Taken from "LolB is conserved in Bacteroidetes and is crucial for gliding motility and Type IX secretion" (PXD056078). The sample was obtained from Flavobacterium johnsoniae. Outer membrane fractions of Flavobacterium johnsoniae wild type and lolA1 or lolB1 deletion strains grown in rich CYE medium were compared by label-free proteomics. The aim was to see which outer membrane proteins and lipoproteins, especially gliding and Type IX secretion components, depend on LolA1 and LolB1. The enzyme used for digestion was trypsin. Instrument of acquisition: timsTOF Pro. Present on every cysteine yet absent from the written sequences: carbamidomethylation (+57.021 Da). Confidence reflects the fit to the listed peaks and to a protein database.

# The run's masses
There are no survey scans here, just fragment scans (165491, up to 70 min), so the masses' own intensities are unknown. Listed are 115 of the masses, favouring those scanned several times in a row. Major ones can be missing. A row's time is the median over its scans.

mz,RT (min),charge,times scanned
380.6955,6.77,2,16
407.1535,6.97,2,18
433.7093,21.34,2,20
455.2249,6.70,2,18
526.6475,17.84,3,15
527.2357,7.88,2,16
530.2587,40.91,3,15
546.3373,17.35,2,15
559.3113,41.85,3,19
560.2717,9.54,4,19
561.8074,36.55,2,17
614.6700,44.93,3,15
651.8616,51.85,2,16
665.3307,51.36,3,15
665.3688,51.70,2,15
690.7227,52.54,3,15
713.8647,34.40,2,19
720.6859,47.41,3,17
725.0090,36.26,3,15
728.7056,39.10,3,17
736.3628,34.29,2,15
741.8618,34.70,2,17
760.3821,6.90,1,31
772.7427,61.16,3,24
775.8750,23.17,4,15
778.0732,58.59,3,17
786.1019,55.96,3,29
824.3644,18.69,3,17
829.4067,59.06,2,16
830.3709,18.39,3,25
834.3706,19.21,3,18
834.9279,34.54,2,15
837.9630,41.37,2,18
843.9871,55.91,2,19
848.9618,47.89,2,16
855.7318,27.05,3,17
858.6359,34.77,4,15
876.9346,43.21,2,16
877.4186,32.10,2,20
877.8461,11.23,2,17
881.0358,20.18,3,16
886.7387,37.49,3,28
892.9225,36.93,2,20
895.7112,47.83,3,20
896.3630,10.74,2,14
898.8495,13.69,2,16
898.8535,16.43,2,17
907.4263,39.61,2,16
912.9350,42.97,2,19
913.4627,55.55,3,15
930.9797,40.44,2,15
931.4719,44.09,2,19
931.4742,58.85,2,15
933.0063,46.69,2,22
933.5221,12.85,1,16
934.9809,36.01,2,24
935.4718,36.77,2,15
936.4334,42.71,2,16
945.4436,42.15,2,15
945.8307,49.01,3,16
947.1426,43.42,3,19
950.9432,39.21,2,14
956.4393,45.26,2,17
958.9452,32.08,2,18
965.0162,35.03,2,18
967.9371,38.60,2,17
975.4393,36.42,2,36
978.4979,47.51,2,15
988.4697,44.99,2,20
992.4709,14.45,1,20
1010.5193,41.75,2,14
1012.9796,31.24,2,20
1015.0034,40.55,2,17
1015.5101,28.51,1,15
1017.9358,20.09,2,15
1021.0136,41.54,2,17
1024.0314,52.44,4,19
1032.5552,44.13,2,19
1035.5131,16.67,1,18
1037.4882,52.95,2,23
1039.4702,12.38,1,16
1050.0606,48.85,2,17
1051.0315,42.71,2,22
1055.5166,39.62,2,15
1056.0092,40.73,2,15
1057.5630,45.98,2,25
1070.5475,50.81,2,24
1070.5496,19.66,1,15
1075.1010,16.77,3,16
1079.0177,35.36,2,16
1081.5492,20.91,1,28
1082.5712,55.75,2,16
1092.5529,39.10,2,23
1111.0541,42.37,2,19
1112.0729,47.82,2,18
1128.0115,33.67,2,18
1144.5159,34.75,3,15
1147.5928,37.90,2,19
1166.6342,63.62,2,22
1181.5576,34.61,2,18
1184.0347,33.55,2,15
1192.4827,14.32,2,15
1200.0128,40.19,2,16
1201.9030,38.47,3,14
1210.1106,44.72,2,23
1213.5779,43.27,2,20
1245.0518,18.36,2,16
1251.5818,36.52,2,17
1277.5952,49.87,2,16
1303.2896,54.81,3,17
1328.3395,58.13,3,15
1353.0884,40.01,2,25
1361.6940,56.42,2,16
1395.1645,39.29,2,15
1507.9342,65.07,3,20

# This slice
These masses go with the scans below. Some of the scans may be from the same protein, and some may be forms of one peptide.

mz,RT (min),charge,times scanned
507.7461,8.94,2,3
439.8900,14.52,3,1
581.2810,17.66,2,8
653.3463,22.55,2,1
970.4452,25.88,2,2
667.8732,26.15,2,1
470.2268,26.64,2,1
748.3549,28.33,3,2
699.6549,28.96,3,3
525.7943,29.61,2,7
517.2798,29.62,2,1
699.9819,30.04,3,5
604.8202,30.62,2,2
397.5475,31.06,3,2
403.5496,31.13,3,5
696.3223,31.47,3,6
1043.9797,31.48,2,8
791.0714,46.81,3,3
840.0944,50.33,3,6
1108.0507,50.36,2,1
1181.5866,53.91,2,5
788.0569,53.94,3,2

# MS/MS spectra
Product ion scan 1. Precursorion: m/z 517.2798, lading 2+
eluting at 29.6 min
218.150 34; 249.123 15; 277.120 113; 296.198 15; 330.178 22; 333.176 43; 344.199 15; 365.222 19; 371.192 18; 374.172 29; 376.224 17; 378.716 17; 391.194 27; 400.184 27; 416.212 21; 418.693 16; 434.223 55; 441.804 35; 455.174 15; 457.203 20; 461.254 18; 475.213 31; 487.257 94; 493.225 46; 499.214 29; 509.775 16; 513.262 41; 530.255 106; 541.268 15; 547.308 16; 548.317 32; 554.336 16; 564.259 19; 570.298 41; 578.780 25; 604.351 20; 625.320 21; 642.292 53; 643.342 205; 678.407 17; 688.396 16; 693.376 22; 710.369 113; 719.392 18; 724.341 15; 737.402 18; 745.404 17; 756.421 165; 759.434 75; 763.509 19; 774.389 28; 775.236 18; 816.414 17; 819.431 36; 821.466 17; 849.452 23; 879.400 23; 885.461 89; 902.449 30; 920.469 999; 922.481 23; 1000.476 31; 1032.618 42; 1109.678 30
Assignment: LQ[Ammonia-loss]VYLTDAK
Confidence: 0.70
Lower-ranked matches: -
From: Porin (Fjoh_1926, A5FIK3), if the peptide is right
What each peak is: 218.150 -> y2 | 333.176 -> y3 | 434.223 -> y4 | 547.308 -> y5 | 710.369 -> y6 | 920.469 -> y8 | 487.257 -> b4 | 816.414 -> b7 | 416.212 -> y4-H2O | 902.449 -> y8-H2O | 296.198 -> a3 | 374.172 -> internal-Q[Ammonia-loss]VY | 376.224 -> internal-VYL | 493.225 -> internal-YLTD

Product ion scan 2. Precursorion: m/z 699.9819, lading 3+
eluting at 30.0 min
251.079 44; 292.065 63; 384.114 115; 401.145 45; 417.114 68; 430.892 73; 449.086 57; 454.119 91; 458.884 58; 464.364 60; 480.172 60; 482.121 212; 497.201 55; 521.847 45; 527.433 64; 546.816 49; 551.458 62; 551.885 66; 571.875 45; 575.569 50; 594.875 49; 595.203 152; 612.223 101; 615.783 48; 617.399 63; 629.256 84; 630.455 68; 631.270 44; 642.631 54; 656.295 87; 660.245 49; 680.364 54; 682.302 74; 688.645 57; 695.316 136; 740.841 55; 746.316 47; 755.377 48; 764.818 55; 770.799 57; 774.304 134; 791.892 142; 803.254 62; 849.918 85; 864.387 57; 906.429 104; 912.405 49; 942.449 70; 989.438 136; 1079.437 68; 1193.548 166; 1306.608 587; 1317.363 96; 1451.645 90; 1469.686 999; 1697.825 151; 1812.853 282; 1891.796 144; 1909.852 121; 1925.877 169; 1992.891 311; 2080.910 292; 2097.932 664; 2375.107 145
Assignment: DGNNN[Deamidated]LYINHQFNYENK
Confidence: 0.80
Lower-ranked matches: DGNN[Deamidated]NLYINHQFNYENK (prob. 0.15)
The peaks do not settle the modification site.
From: Porin (Fjoh_1926, A5FIK3)
What each peak is for the first candidate: 942.449 -> y7 | 1193.548 -> y9 | 1306.608 -> y10 | 1469.686 -> y11 | 791.892 -> y12++ | 1697.825 -> y13 | 906.429 -> y14++ | 1925.877 -> y15 | 401.145 -> b4 | 629.256 -> b6 | 1451.645 -> y11-H2O | 384.114 -> b4-NH3 | 612.223 -> b6-NH3 | 774.304 -> b7-H2O | 764.818 -> b13-NH3++ | 2097.932 -> precursor

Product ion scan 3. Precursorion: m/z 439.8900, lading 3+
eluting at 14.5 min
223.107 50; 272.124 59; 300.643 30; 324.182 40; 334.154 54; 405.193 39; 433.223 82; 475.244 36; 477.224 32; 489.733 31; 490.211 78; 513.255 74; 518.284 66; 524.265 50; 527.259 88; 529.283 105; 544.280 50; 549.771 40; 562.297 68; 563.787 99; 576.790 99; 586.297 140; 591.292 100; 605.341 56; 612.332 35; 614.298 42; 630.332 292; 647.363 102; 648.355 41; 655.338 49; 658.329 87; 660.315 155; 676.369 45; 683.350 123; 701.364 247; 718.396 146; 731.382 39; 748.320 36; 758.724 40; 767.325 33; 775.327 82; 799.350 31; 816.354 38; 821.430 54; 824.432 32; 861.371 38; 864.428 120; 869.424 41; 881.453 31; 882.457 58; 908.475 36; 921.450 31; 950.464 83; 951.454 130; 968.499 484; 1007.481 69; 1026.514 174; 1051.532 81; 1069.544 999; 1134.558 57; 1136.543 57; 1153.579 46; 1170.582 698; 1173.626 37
Assignment: FTTSYATTNRR
Confidence: 0.99
Lower-ranked matches: -
From: Porin (Fjoh_1926, A5FIK3)
What each peak is: 647.363 -> y5 | 324.182 -> y5++ | 718.396 -> y6 | 881.453 -> y7 | 968.499 -> y8 | 1069.544 -> y9 | 1170.582 -> y10 | 529.283 -> y4-NH3 | 630.332 -> y5-NH3 | 701.364 -> y6-NH3 | 864.428 -> y7-NH3 | 950.464 -> y8-H2O | 951.454 -> y8-NH3 | 1051.532 -> y9-H2O | 1153.579 -> y10-NH3 | 576.790 -> y10-H2O++

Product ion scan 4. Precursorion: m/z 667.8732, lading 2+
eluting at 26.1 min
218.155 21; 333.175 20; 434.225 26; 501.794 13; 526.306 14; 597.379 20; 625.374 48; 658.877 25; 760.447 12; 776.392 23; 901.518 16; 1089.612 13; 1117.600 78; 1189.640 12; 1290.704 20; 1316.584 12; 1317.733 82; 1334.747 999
Assignment: QRLQVYLTDAK
Confidence: 0.99
Lower-ranked matches: -
From: Porin (Fjoh_1926, A5FIK3)
What each peak is: 333.175 -> y3 | 434.225 -> y4 | 526.306 -> b4 | 625.374 -> b5 | 901.518 -> b7 | 501.794 -> b8++ | 1117.600 -> b9 | 1189.640 -> y10-NH3 | 597.379 -> a5 | 658.877 -> precursor-H2O++

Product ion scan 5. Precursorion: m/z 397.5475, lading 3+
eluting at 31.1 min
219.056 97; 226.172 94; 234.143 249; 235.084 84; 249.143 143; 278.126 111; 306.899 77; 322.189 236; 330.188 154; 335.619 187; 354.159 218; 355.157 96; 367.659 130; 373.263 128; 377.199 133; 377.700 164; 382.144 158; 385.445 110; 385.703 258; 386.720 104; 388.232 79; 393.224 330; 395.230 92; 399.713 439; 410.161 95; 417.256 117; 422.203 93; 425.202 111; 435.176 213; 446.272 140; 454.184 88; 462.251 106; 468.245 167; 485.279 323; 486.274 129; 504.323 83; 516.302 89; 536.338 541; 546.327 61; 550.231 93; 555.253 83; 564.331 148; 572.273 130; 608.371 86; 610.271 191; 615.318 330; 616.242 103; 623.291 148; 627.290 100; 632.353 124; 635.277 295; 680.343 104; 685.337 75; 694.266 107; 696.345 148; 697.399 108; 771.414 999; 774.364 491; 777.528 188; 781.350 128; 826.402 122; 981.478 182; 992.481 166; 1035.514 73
Assignment: RLFFD[Dehydrated]HAFR
Confidence: 0.85
Lower-ranked matches: -
From: Porin (Fjoh_1926, A5FIK3)
What each peak is: 322.189 -> y2 | 393.224 -> y3 | 627.290 -> y5 | 774.364 -> y6 | 417.256 -> b3 | 564.331 -> b4 | 399.713 -> b6++ | 610.271 -> y5-NH3 | 546.327 -> b4-H2O

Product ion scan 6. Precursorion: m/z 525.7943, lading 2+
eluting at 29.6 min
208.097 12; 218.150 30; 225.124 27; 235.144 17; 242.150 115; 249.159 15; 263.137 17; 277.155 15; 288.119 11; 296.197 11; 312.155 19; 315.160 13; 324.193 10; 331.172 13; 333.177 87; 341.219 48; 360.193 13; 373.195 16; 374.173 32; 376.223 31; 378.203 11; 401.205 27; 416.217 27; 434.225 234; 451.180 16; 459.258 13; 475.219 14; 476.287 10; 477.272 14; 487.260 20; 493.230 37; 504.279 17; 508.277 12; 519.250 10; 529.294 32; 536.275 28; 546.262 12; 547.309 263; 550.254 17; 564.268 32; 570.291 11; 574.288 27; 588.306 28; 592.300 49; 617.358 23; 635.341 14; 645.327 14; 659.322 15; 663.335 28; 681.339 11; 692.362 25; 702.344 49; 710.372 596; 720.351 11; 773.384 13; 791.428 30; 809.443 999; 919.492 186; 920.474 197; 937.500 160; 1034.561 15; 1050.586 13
Compared with scan 4, this peptide measures about 284.16 Da lighter. The peaks in common include that scan's y3 and y4. Moved by the same mass: scan 4's b4 to 242.150 (b2 here), b5 to 341.219 (b3 here).
Assignment: LQVYLTDAK
Confidence: 0.99
Lower-ranked matches: -
From: Porin (Fjoh_1926, A5FIK3)
What each peak is: 218.150 -> y2 | 333.177 -> y3 | 434.225 -> y4 | 547.309 -> y5 | 710.372 -> y6 | 809.443 -> y7 | 937.500 -> y8 | 242.150 -> b2 | 341.219 -> b3 | 504.279 -> b4 | 416.217 -> y4-H2O | 529.294 -> y5-H2O | 692.362 -> y6-H2O | 791.428 -> y7-H2O | 919.492 -> y8-H2O | 920.474 -> y8-NH3 | 225.124 -> b2-NH3 | 324.193 -> b3-NH3 | 487.260 -> b4-NH3 | 476.287 -> a4 | 1050.586 -> precursor | 235.144 -> internal-VY-CO | 249.159 -> internal-YL-CO | 263.137 -> internal-VY | 277.155 -> internal-YL | 288.119 -> internal-TDA | 360.193 -> internal-YLT-H2O | 376.223 -> internal-VYL | 378.203 -> internal-YLT | 401.205 -> internal-LTDA | 477.272 -> internal-VYLT | 493.230 -> internal-YLTD

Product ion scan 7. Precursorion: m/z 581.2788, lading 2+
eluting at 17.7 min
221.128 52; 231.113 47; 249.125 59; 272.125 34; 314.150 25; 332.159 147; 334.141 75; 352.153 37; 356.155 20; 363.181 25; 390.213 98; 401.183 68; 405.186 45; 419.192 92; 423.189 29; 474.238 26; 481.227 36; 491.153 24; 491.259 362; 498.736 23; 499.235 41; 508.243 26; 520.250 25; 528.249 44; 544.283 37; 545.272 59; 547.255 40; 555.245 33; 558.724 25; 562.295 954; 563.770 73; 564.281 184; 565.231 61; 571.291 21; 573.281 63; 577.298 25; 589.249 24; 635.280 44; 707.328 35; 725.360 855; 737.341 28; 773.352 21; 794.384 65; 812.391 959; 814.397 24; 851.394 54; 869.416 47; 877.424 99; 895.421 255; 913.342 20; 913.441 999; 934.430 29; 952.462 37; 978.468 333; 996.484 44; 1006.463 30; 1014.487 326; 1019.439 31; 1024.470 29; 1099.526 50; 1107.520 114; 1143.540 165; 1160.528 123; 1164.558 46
Relative to scan 3, this peptide measures about 156.11 Da lighter. Moved by the same mass: scan 3's y5 to 491.259 (y4 here), y6 to 562.295 (y5 here), y7 to 725.360 (y6 here), y8 to 812.391 (y7 here), y9 to 913.441 (y8 here).
Assignment: FTTSYATTNR
Confidence: 0.99
Lower-ranked matches: -
From: Porin (Fjoh_1926, A5FIK3)
What each peak is: 390.213 -> y3 | 491.259 -> y4 | 562.295 -> y5 | 725.360 -> y6 | 363.181 -> y6++ | 812.391 -> y7 | 913.441 -> y8 | 1014.487 -> y9 | 249.125 -> b2 | 474.238 -> y4-NH3 | 544.283 -> y5-H2O | 545.272 -> y5-NH3 | 794.384 -> y7-H2O | 895.421 -> y8-H2O | 996.484 -> y9-H2O | 499.235 -> y9-NH3++ | 231.113 -> b2-H2O | 332.159 -> b3-H2O | 419.192 -> b4-H2O | 221.128 -> a2 | 334.141 -> internal-TSY-H2O | 352.153 -> internal-TSY | 423.189 -> internal-TSYA

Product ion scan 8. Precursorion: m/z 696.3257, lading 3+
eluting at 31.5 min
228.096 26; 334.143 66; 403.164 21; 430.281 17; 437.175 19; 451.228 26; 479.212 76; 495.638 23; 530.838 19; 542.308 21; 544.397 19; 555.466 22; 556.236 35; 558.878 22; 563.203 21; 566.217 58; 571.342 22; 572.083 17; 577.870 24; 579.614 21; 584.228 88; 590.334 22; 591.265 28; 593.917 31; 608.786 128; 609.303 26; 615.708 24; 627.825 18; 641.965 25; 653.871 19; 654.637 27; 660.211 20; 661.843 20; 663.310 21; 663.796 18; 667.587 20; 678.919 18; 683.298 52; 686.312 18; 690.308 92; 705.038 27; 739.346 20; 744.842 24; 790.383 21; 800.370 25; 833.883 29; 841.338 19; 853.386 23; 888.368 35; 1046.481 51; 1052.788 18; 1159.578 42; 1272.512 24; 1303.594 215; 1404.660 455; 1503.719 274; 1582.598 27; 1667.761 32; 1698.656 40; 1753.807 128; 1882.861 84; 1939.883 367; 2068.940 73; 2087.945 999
Assignment: FGESYVTSGINDQTHFER
Confidence: 0.99
Lower-ranked matches: -
From: Porin (Fjoh_1926, A5FIK3)
What each peak is: 451.228 -> y3 | 1046.481 -> y8 | 608.786 -> y10++ | 1303.594 -> y11 | 1404.660 -> y12 | 1503.719 -> y13 | 833.883 -> y14++ | 1753.807 -> y15 | 1882.861 -> y16 | 1939.883 -> y17 | 334.143 -> b3 | 584.228 -> b5 | 683.298 -> b6 | 800.370 -> y6-NH3 | 403.164 -> b4-H2O | 566.217 -> b5-H2O | 853.386 -> b8-H2O | 556.236 -> a5 | 690.308 -> precursor-H2O+++ | 479.212 -> internal-ESYV

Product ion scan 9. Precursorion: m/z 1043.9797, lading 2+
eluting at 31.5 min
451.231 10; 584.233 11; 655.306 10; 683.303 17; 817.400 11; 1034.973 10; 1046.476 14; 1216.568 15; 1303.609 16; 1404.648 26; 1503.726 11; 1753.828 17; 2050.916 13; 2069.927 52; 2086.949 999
The same neutral mass as scan 8, at another charge and at about the same time. The peaks in common include scan 8's b5, b6, y3, y8, y11, y12, y13 and y15.
Assignment: FGESYVTSGINDQTHFER
Confidence: 0.90
Lower-ranked matches: -
From: Porin (Fjoh_1926, A5FIK3)
What each peak is: 451.231 -> y3 | 817.400 -> y6 | 1046.476 -> y8 | 1216.568 -> y10 | 1303.609 -> y11 | 1404.648 -> y12 | 1503.726 -> y13 | 1753.828 -> y15 | 584.233 -> b5 | 683.303 -> b6 | 655.306 -> a6 | 1034.973 -> precursor-H2O++ | 2086.949 -> precursor

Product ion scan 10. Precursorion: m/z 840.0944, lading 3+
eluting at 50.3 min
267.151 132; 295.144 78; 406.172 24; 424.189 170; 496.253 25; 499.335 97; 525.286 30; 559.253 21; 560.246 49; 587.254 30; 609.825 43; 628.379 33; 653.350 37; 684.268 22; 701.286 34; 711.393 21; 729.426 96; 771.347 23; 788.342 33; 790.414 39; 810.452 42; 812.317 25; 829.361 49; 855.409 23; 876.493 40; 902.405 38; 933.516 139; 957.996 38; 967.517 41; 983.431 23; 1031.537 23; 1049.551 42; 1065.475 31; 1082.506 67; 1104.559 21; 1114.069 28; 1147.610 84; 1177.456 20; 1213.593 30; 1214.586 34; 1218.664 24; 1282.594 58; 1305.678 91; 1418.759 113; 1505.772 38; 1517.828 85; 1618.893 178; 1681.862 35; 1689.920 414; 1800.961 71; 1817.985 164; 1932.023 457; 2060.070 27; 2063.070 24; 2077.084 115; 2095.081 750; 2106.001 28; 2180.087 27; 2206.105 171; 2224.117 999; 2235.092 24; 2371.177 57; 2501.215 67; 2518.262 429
Assignment: FFEYNQATVLSAVDGFTEPVKR
Confidence: 0.99
Lower-ranked matches: -
From: Porin (Fjoh_1926, A5FIK3)
What each peak is: 499.335 -> y4 | 628.379 -> y5 | 729.426 -> y6 | 876.493 -> y7 | 933.516 -> y8 | 1147.610 -> y10 | 1218.664 -> y11 | 609.825 -> y11++ | 1305.678 -> y12 | 653.350 -> y12++ | 1418.759 -> y13 | 1517.828 -> y14 | 1618.893 -> y15 | 1689.920 -> y16 | 1817.985 -> y17 | 1932.023 -> y18 | 2095.081 -> y19 | 2224.117 -> y20 | 2371.177 -> y21 | 295.144 -> b2 | 424.189 -> b3 | 587.254 -> b4 | 701.286 -> b5 | 829.361 -> b6 | 1213.593 -> b10 | 1800.961 -> y17-NH3 | 957.996 -> y18-NH3++ | 2077.084 -> y19-H2O | 2206.105 -> y20-H2O | 406.172 -> b3-H2O | 684.268 -> b5-NH3 | 812.317 -> b6-NH3 | 983.431 -> b8-H2O | 1082.506 -> b9-H2O | 1282.594 -> b11-H2O | 267.151 -> a2 | 559.253 -> a4 | 2518.262 -> precursor | 1214.586 -> b10 M+1

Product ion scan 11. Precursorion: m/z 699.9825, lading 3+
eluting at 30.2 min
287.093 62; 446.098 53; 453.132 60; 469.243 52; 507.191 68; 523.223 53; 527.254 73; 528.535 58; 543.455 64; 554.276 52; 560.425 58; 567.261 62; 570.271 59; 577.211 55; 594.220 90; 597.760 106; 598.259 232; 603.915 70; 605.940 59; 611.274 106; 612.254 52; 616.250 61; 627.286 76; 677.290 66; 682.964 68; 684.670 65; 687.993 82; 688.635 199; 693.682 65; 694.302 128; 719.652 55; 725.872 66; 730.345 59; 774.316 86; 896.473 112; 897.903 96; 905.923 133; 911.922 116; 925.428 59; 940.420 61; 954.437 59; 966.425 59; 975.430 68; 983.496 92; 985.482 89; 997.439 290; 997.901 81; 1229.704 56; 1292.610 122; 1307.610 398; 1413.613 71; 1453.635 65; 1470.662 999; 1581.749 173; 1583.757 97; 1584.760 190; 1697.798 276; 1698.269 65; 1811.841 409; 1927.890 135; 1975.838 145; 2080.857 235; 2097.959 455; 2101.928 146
Assignment: DGNNNLYIN[Deamidated]HQFNYENK
Confidence: 0.15
Lower-ranked matches: DGNNNLYINHQFNYEN[Deamidated]K (prob. 0.10); DGNNNLYINHQFN[Deamidated]YENK (prob. 0.10)
The peaks do not settle the modification site.
From: Porin (Fjoh_1926, A5FIK3), if the peptide is right
What each peak is for the first candidate: 597.760 -> y9++ | 1307.610 -> y10 | 1470.662 -> y11 | 1583.757 -> y12 | 1697.798 -> y13 | 1811.841 -> y14 | 287.093 -> b3 | 1453.635 -> y11-NH3 | 897.903 -> y14-NH3++ | 954.437 -> y15-H2O++ | 774.316 -> b7-NH3 | 1413.613 -> b12-H2O | 694.302 -> precursor-NH3+++

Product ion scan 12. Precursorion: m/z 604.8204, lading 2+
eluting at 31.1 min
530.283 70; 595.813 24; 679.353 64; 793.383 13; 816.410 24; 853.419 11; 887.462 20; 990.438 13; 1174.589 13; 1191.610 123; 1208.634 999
Assignment: RLFFDHAFR
Confidence: 0.90
Lower-ranked matches: -
From: Porin (Fjoh_1926, A5FIK3)
What each peak is: 530.283 -> y4 | 679.353 -> b5 | 816.410 -> b6 | 887.462 -> b7 | 595.813 -> precursor-H2O++ | 1208.634 -> precursor

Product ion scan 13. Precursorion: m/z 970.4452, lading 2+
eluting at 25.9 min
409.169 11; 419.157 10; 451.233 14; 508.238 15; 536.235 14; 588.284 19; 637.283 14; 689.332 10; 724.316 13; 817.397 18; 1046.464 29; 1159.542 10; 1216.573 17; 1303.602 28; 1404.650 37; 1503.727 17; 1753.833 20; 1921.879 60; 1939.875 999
Against scan 9, the neutral mass is about 147.07 Da lighter. Shared peaks include that scan's y3, y6, y8, y10, y11, y12, y13 and y15. Moved by the same mass: that scan's b6 to 536.235 (b5 here).
Assignment: GESYVTSGINDQTHFER
Confidence: 0.99
Lower-ranked matches: -
From: Porin (Fjoh_1926, A5FIK3)
What each peak is: 451.233 -> y3 | 588.284 -> y4 | 689.332 -> y5 | 817.397 -> y6 | 1046.464 -> y8 | 1159.542 -> y9 | 1216.573 -> y10 | 1303.602 -> y11 | 1404.650 -> y12 | 1503.727 -> y13 | 1753.833 -> y15 | 536.235 -> b5 | 637.283 -> b6 | 724.316 -> b7 | 419.157 -> b4-H2O | 508.238 -> a5 | 1939.875 -> precursor

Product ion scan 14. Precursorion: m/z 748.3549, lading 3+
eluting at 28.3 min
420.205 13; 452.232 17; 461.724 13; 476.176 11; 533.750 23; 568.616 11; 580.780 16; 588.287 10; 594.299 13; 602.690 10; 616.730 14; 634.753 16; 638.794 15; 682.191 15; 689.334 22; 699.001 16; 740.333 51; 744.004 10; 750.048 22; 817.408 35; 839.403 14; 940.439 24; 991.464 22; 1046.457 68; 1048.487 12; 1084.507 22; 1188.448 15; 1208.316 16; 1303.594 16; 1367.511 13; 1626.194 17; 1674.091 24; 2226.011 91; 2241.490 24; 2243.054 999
Compared with scan 8, this peptide measures about 156.09 Da heavier. Recurring here: scan 8's y8 and y11. Moved by the same mass: scan 8's b5 to 740.333 (b6 here), b6 to 839.403 (b7 here).
Assignment: RFGESYVTSGINDQTHFER
Confidence: 0.90
Lower-ranked matches: -
From: Porin (Fjoh_1926, A5FIK3)
What each peak is: 588.287 -> y4 | 689.334 -> y5 | 1046.457 -> y8 | 1303.594 -> y11 | 740.333 -> b6 | 839.403 -> b7 | 420.205 -> b7++ | 940.439 -> b8 | 1084.507 -> b10 | 461.724 -> b8-H2O++ | 533.750 -> b10-H2O++ | 2243.054 -> precursor

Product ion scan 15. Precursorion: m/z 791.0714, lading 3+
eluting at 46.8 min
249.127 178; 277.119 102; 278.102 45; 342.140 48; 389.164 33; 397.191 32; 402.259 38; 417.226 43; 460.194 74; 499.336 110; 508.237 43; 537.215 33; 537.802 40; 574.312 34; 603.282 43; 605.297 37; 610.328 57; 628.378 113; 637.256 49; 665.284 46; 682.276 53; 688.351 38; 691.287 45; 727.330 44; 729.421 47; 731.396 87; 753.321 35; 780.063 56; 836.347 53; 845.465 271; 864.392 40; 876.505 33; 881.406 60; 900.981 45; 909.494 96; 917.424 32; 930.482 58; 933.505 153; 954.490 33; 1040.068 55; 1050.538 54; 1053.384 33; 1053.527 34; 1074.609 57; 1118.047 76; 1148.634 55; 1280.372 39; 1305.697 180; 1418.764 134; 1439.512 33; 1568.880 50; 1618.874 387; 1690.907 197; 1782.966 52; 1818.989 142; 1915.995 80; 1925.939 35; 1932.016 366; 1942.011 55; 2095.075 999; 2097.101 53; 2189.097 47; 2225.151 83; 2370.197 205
Compared with scan 10, this peptide measures about 147.07 Da lighter. Shared peaks include that scan's y6, y7, y8, y12, y13, y15, y18 and y19. Moved by the same mass: that scan's b3 to 277.119 (b2 here), b6 to 682.276 (b5 here).
Assignment: FEYNQATVLSAVDGFTEPVKR
Confidence: 0.99
Lower-ranked matches: -
From: Porin (Fjoh_1926, A5FIK3)
What each peak is: 499.336 -> y4 | 628.378 -> y5 | 729.421 -> y6 | 876.505 -> y7 | 933.505 -> y8 | 574.312 -> y10++ | 1305.697 -> y12 | 1418.764 -> y13 | 1618.874 -> y15 | 845.465 -> y16++ | 909.494 -> y17++ | 1932.016 -> y18 | 2095.075 -> y19 | 277.119 -> b2 | 682.276 -> b5 | 753.321 -> b6 | 900.981 -> y17-NH3++ | 836.347 -> b7-H2O | 249.127 -> a2

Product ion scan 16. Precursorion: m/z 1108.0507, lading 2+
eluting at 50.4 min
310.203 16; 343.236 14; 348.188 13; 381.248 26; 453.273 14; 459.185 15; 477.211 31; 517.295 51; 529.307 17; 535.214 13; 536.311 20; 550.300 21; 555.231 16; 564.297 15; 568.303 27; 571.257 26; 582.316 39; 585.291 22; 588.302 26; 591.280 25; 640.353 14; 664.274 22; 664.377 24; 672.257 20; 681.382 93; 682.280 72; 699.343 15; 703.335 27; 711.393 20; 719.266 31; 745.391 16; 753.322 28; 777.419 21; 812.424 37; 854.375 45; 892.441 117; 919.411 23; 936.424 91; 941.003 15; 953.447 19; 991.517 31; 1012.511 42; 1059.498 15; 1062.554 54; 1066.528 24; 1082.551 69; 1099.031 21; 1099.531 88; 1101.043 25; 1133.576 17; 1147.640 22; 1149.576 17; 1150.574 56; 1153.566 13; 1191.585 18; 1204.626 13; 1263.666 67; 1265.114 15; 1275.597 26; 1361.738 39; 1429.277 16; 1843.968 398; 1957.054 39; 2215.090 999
Relative to scan 15, this peptide measures about 156.11 Da lighter. The peaks in common include that scan's b5 and b6. Moved by the same mass: scan 15's y4 to 343.236 (y3 here), y12 to 1149.576 (y11 here).
Assignment: FEYNQATVLSAVDGFTEPVK
Confidence: 0.99
Lower-ranked matches: -
From: Porin (Fjoh_1926, A5FIK3)
What each peak is: 343.236 -> y3 | 777.419 -> y7 | 892.441 -> y8 | 991.517 -> y9 | 1062.554 -> y10 | 1149.576 -> y11 | 1361.738 -> y13 | 681.382 -> y13++ | 682.280 -> b5 | 753.322 -> b6 | 854.375 -> b7 | 953.447 -> b8 | 1066.528 -> b9 | 1153.566 -> b10 | 664.274 -> b5-H2O | 936.424 -> b8-NH3 | 1099.031 -> precursor-H2O++ | 1099.531 -> precursor-NH3++ | 477.211 -> internal-YNQA

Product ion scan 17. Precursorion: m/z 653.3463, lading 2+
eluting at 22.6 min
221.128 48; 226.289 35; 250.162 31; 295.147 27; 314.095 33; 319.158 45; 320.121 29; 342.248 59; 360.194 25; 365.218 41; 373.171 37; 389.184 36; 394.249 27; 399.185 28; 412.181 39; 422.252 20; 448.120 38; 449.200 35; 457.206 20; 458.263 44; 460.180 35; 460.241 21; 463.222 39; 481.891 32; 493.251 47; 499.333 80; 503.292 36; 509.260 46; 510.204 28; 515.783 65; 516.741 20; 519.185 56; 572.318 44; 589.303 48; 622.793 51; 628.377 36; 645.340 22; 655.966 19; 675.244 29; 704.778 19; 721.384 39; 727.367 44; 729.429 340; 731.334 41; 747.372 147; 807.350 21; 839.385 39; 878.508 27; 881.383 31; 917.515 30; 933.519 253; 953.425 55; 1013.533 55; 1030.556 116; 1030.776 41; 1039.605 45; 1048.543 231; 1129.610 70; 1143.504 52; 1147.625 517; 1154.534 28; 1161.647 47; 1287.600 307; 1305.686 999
Against scan 15, this peptide measures about 1065.51 Da lighter. The peaks in common include scan 15's y4, y5, y6 and y8.
Assignment: SAVDGFTEPVKR
Confidence: 0.99
Lower-ranked matches: -
From: Porin (Fjoh_1926, A5FIK3)
What each peak is: 499.333 -> y4 | 628.377 -> y5 | 729.429 -> y6 | 365.218 -> y6++ | 933.519 -> y8 | 1048.543 -> y9 | 1147.625 -> y10 | 373.171 -> b4 | 807.350 -> b8 | 458.263 -> y8-H2O++ | 1129.610 -> y10-H2O | 412.181 -> b5-H2O | 1305.686 -> precursor

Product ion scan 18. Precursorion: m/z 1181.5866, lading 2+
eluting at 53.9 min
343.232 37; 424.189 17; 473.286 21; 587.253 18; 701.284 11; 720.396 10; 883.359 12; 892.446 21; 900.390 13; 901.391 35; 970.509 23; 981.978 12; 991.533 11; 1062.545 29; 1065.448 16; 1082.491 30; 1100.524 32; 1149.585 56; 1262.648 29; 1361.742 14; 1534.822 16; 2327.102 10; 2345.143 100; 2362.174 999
Compared with scan 16, the neutral mass is about 147.07 Da heavier. Shared peaks include scan 16's y3, y8, y10, y11 and y13. Moved by the same mass: scan 16's b6 to 900.390 (b7 here), b8 to 1100.524 (b9 here).
Assignment: FFEYNQATVLSAVDGFTEPVK
Confidence: 0.99
Lower-ranked matches: -
From: Porin (Fjoh_1926, A5FIK3)
What each peak is: 343.232 -> y3 | 720.396 -> y6 | 892.446 -> y8 | 1062.545 -> y10 | 1149.585 -> y11 | 1262.648 -> y12 | 1361.742 -> y13 | 424.189 -> b3 | 587.253 -> b4 | 701.284 -> b5 | 900.390 -> b7 | 1100.524 -> b9 | 883.359 -> b7-NH3 | 1082.491 -> b9-H2O | 2362.174 -> precursor

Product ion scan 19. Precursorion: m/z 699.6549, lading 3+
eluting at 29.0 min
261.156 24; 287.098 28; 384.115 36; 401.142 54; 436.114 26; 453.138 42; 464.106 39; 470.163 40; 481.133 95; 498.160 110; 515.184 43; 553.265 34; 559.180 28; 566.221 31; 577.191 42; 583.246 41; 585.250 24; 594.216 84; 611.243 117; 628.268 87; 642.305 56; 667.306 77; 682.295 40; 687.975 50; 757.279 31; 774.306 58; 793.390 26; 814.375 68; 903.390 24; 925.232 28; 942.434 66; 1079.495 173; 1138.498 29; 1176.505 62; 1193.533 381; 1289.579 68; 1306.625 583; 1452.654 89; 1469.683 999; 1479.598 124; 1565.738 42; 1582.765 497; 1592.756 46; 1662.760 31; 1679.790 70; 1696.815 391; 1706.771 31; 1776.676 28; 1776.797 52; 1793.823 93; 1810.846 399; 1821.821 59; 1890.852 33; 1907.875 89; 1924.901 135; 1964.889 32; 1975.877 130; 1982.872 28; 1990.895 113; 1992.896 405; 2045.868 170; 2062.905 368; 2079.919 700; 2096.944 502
Assignment: DGNNNLYINHQFNYENK
Confidence: 0.99
Lower-ranked matches: -
From: Porin (Fjoh_1926, A5FIK3)
What each peak is: 261.156 -> y2 | 553.265 -> y4 | 667.306 -> y5 | 814.375 -> y6 | 942.434 -> y7 | 1079.495 -> y8 | 1193.533 -> y9 | 1306.625 -> y10 | 1469.683 -> y11 | 1582.765 -> y12 | 1696.815 -> y13 | 1810.846 -> y14 | 1924.901 -> y15 | 642.305 -> y15+++ | 287.098 -> b3 | 401.142 -> b4 | 515.184 -> b5 | 628.268 -> b6 | 1176.505 -> y9-NH3 | 1289.579 -> y10-NH3 | 1452.654 -> y11-NH3 | 1565.738 -> y12-NH3 | 1679.790 -> y13-NH3 | 1793.823 -> y14-NH3 | 1907.875 -> y15-NH3 | 1964.889 -> y16-NH3 | 384.115 -> b4-NH3 | 498.160 -> b5-NH3 | 611.243 -> b6-NH3 | 774.306 -> b7-NH3 | 1138.498 -> b10-NH3 | 2096.944 -> precursor

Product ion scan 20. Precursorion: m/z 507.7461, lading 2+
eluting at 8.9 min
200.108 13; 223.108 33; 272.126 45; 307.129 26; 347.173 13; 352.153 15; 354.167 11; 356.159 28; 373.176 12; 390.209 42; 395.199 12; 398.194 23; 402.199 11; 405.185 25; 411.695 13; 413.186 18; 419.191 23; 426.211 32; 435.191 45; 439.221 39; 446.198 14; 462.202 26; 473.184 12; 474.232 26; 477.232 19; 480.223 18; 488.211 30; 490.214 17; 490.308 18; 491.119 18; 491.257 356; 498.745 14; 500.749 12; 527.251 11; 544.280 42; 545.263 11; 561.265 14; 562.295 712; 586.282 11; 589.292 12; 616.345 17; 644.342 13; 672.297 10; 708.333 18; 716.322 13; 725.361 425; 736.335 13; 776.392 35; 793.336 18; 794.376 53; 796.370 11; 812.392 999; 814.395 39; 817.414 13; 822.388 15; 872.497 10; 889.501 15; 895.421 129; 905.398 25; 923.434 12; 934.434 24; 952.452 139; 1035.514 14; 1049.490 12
Compared with scan 7, the neutral mass is about 147.07 Da lighter. Shared peaks include that scan's y3, y4, y5, y6 and y7.
Assignment: TTSYATTNR
Confidence: 0.99
Lower-ranked matches: -
From: Porin (Fjoh_1926, A5FIK3)
What each peak is: 390.209 -> y3 | 491.257 -> y4 | 562.295 -> y5 | 725.361 -> y6 | 812.392 -> y7 | 474.232 -> y4-NH3 | 544.280 -> y5-H2O | 545.263 -> y5-NH3 | 794.376 -> y7-H2O | 895.421 -> y8-H2O | 272.126 -> b3-H2O | 435.191 -> b4-H2O | 498.745 -> precursor-H2O++ | 352.153 -> internal-TSY

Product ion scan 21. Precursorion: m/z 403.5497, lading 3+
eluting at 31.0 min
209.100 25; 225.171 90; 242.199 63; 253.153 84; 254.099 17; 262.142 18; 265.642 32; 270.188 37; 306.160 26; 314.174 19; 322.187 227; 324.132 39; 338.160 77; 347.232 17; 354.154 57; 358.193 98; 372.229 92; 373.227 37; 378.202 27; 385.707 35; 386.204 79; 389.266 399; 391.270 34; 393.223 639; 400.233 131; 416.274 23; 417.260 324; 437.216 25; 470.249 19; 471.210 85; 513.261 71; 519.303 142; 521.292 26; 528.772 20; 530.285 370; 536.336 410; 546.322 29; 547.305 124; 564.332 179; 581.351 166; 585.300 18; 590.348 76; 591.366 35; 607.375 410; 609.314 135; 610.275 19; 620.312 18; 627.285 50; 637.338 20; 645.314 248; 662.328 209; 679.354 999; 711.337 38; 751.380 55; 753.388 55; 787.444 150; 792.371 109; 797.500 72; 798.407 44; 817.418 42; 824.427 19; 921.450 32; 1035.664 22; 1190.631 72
Compared with scan 5, this peptide measures about 18.01 Da heavier. Recurring here: scan 5's b3, b4, y2 and y3. Moved by the same mass: that scan's y6 to 792.371.
Assignment: RLFFDHAFR
Confidence: 0.99
Lower-ranked matches: -
From: Porin (Fjoh_1926, A5FIK3)
What each peak is: 322.187 -> y2 | 393.223 -> y3 | 530.285 -> y4 | 265.642 -> y4++ | 645.314 -> y5 | 792.371 -> y6 | 270.188 -> b2 | 417.260 -> b3 | 564.332 -> b4 | 679.354 -> b5 | 513.261 -> y4-NH3 | 921.450 -> y7-H2O | 400.233 -> b3-NH3 | 546.322 -> b4-H2O | 547.305 -> b4-NH3 | 662.328 -> b5-NH3 | 798.407 -> b6-H2O | 242.199 -> a2 | 389.266 -> a3 | 536.336 -> a4 | 324.132 -> internal-DHA

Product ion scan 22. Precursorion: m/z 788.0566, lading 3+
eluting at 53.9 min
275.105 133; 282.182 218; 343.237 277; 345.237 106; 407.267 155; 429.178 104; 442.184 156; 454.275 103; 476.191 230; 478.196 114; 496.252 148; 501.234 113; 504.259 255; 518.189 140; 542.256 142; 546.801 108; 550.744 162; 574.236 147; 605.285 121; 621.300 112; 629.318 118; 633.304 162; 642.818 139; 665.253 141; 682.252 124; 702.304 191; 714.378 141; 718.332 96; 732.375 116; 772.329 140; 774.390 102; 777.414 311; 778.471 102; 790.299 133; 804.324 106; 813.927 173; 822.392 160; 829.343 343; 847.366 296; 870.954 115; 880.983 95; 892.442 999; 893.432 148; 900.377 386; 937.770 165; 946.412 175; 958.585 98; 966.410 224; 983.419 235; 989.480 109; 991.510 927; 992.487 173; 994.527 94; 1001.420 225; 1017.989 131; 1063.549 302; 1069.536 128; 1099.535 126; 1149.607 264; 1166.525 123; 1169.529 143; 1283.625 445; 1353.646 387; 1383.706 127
The same neutral mass as scan 18, at another charge and at about the same time. The peaks in common include scan 18's b7, y3 and y8.
Assignment: FFEYNQATVLSAVDGFTEPVK
Confidence: 0.90
Lower-ranked matches: -
From: Porin (Fjoh_1926, A5FIK3)
What each peak is: 343.237 -> y3 | 777.414 -> y7 | 892.442 -> y8 | 991.510 -> y9 | 496.252 -> y9++ | 829.343 -> b6 | 900.377 -> b7 | 1001.420 -> b8 | 454.275 -> y4-H2O | 1099.535 -> y20-NH3++ | 983.419 -> b8-H2O | 1353.646 -> b12-H2O

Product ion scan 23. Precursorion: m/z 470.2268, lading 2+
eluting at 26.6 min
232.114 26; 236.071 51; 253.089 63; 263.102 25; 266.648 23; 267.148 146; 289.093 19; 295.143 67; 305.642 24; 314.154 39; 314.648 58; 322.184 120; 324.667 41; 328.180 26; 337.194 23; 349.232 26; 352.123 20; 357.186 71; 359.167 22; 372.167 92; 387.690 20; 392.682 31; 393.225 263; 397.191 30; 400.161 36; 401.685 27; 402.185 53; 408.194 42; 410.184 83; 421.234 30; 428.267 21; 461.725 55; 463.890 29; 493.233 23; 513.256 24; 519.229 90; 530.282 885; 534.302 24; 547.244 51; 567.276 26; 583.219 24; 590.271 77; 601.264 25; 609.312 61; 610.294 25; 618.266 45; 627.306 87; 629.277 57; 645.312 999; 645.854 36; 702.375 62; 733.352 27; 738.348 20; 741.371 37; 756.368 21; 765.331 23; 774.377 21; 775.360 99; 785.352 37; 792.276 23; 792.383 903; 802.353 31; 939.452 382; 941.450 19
Against scan 21, the neutral mass is about 269.19 Da lighter. The peaks in common include scan 21's y2, y3, y4, y5 and y6. Shifted by that mass: that scan's b4 to 295.143 (b2 here).
Assignment: FFDHAFR
Confidence: 0.99
Lower-ranked matches: -
From: Porin (Fjoh_1926, A5FIK3)
What each peak is: 322.184 -> y2 | 393.225 -> y3 | 530.282 -> y4 | 645.312 -> y5 | 792.383 -> y6 | 295.143 -> b2 | 618.266 -> b5 | 765.331 -> b6 | 513.256 -> y4-NH3 | 627.306 -> y5-H2O | 314.154 -> y5-H2O++ | 314.648 -> y5-NH3++ | 774.377 -> y6-H2O | 775.360 -> y6-NH3 | 387.690 -> y6-H2O++ | 267.148 -> a2 | 590.271 -> a5 | 263.102 -> internal-FD | 400.161 -> internal-FDH

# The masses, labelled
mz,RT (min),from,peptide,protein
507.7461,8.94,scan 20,TTSYATTNR,Porin (A5FIK3)
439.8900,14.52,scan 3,FTTSYATTNRR,Porin (A5FIK3)
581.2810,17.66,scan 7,FTTSYATTNR,Porin (A5FIK3)
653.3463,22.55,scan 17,SAVDGFTEPVKR,Porin (A5FIK3)
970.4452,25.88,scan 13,GESYVTSGINDQTHFER,Porin (A5FIK3)
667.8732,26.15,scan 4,QRLQVYLTDAK,Porin (A5FIK3)
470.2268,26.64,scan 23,FFDHAFR,Porin (A5FIK3)
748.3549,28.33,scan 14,RFGESYVTSGINDQTHFER,Porin (A5FIK3)
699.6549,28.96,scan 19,DGNNNLYINHQFNYENK,Porin (A5FIK3)
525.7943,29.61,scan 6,LQVYLTDAK,Porin (A5FIK3)
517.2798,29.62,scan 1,LQ[Ammonia-loss]VYLTDAK (uncertain),"Porin (A5FIK3), if the peptide is right"
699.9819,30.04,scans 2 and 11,DGNNN[Deamidated]LYINHQFNYENK (site uncertain),Porin (A5FIK3)
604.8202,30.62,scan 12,RLFFDHAFR,Porin (A5FIK3)
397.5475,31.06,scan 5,RLFFD[Dehydrated]HAFR,Porin (A5FIK3)
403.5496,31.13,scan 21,RLFFDHAFR,Porin (A5FIK3)
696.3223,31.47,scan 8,FGESYVTSGINDQTHFER,Porin (A5FIK3)
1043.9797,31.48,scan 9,FGESYVTSGINDQTHFER,Porin (A5FIK3)
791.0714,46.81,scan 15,FEYNQATVLSAVDGFTEPVKR,Porin (A5FIK3)
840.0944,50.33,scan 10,FFEYNQATVLSAVDGFTEPVKR,Porin (A5FIK3)
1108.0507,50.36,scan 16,FEYNQATVLSAVDGFTEPVK,Porin (A5FIK3)
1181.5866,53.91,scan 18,FFEYNQATVLSAVDGFTEPVK,Porin (A5FIK3)
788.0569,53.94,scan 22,FFEYNQATVLSAVDGFTEPVK,Porin (A5FIK3)

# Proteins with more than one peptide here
- Scans 2, 3, 4, 5, 6, 7, 8, 9, 10, 12, 13, 14, 15, 16, 17, 18, 19, 20, 21, 22 and 23: 16 peptides of Porin (Fjoh_1926, A5FIK3). These scans cover residues 192-202, 239-249, 256-264 and 269-325 of its 657 residues. Scans 1 and 11 may belong here too.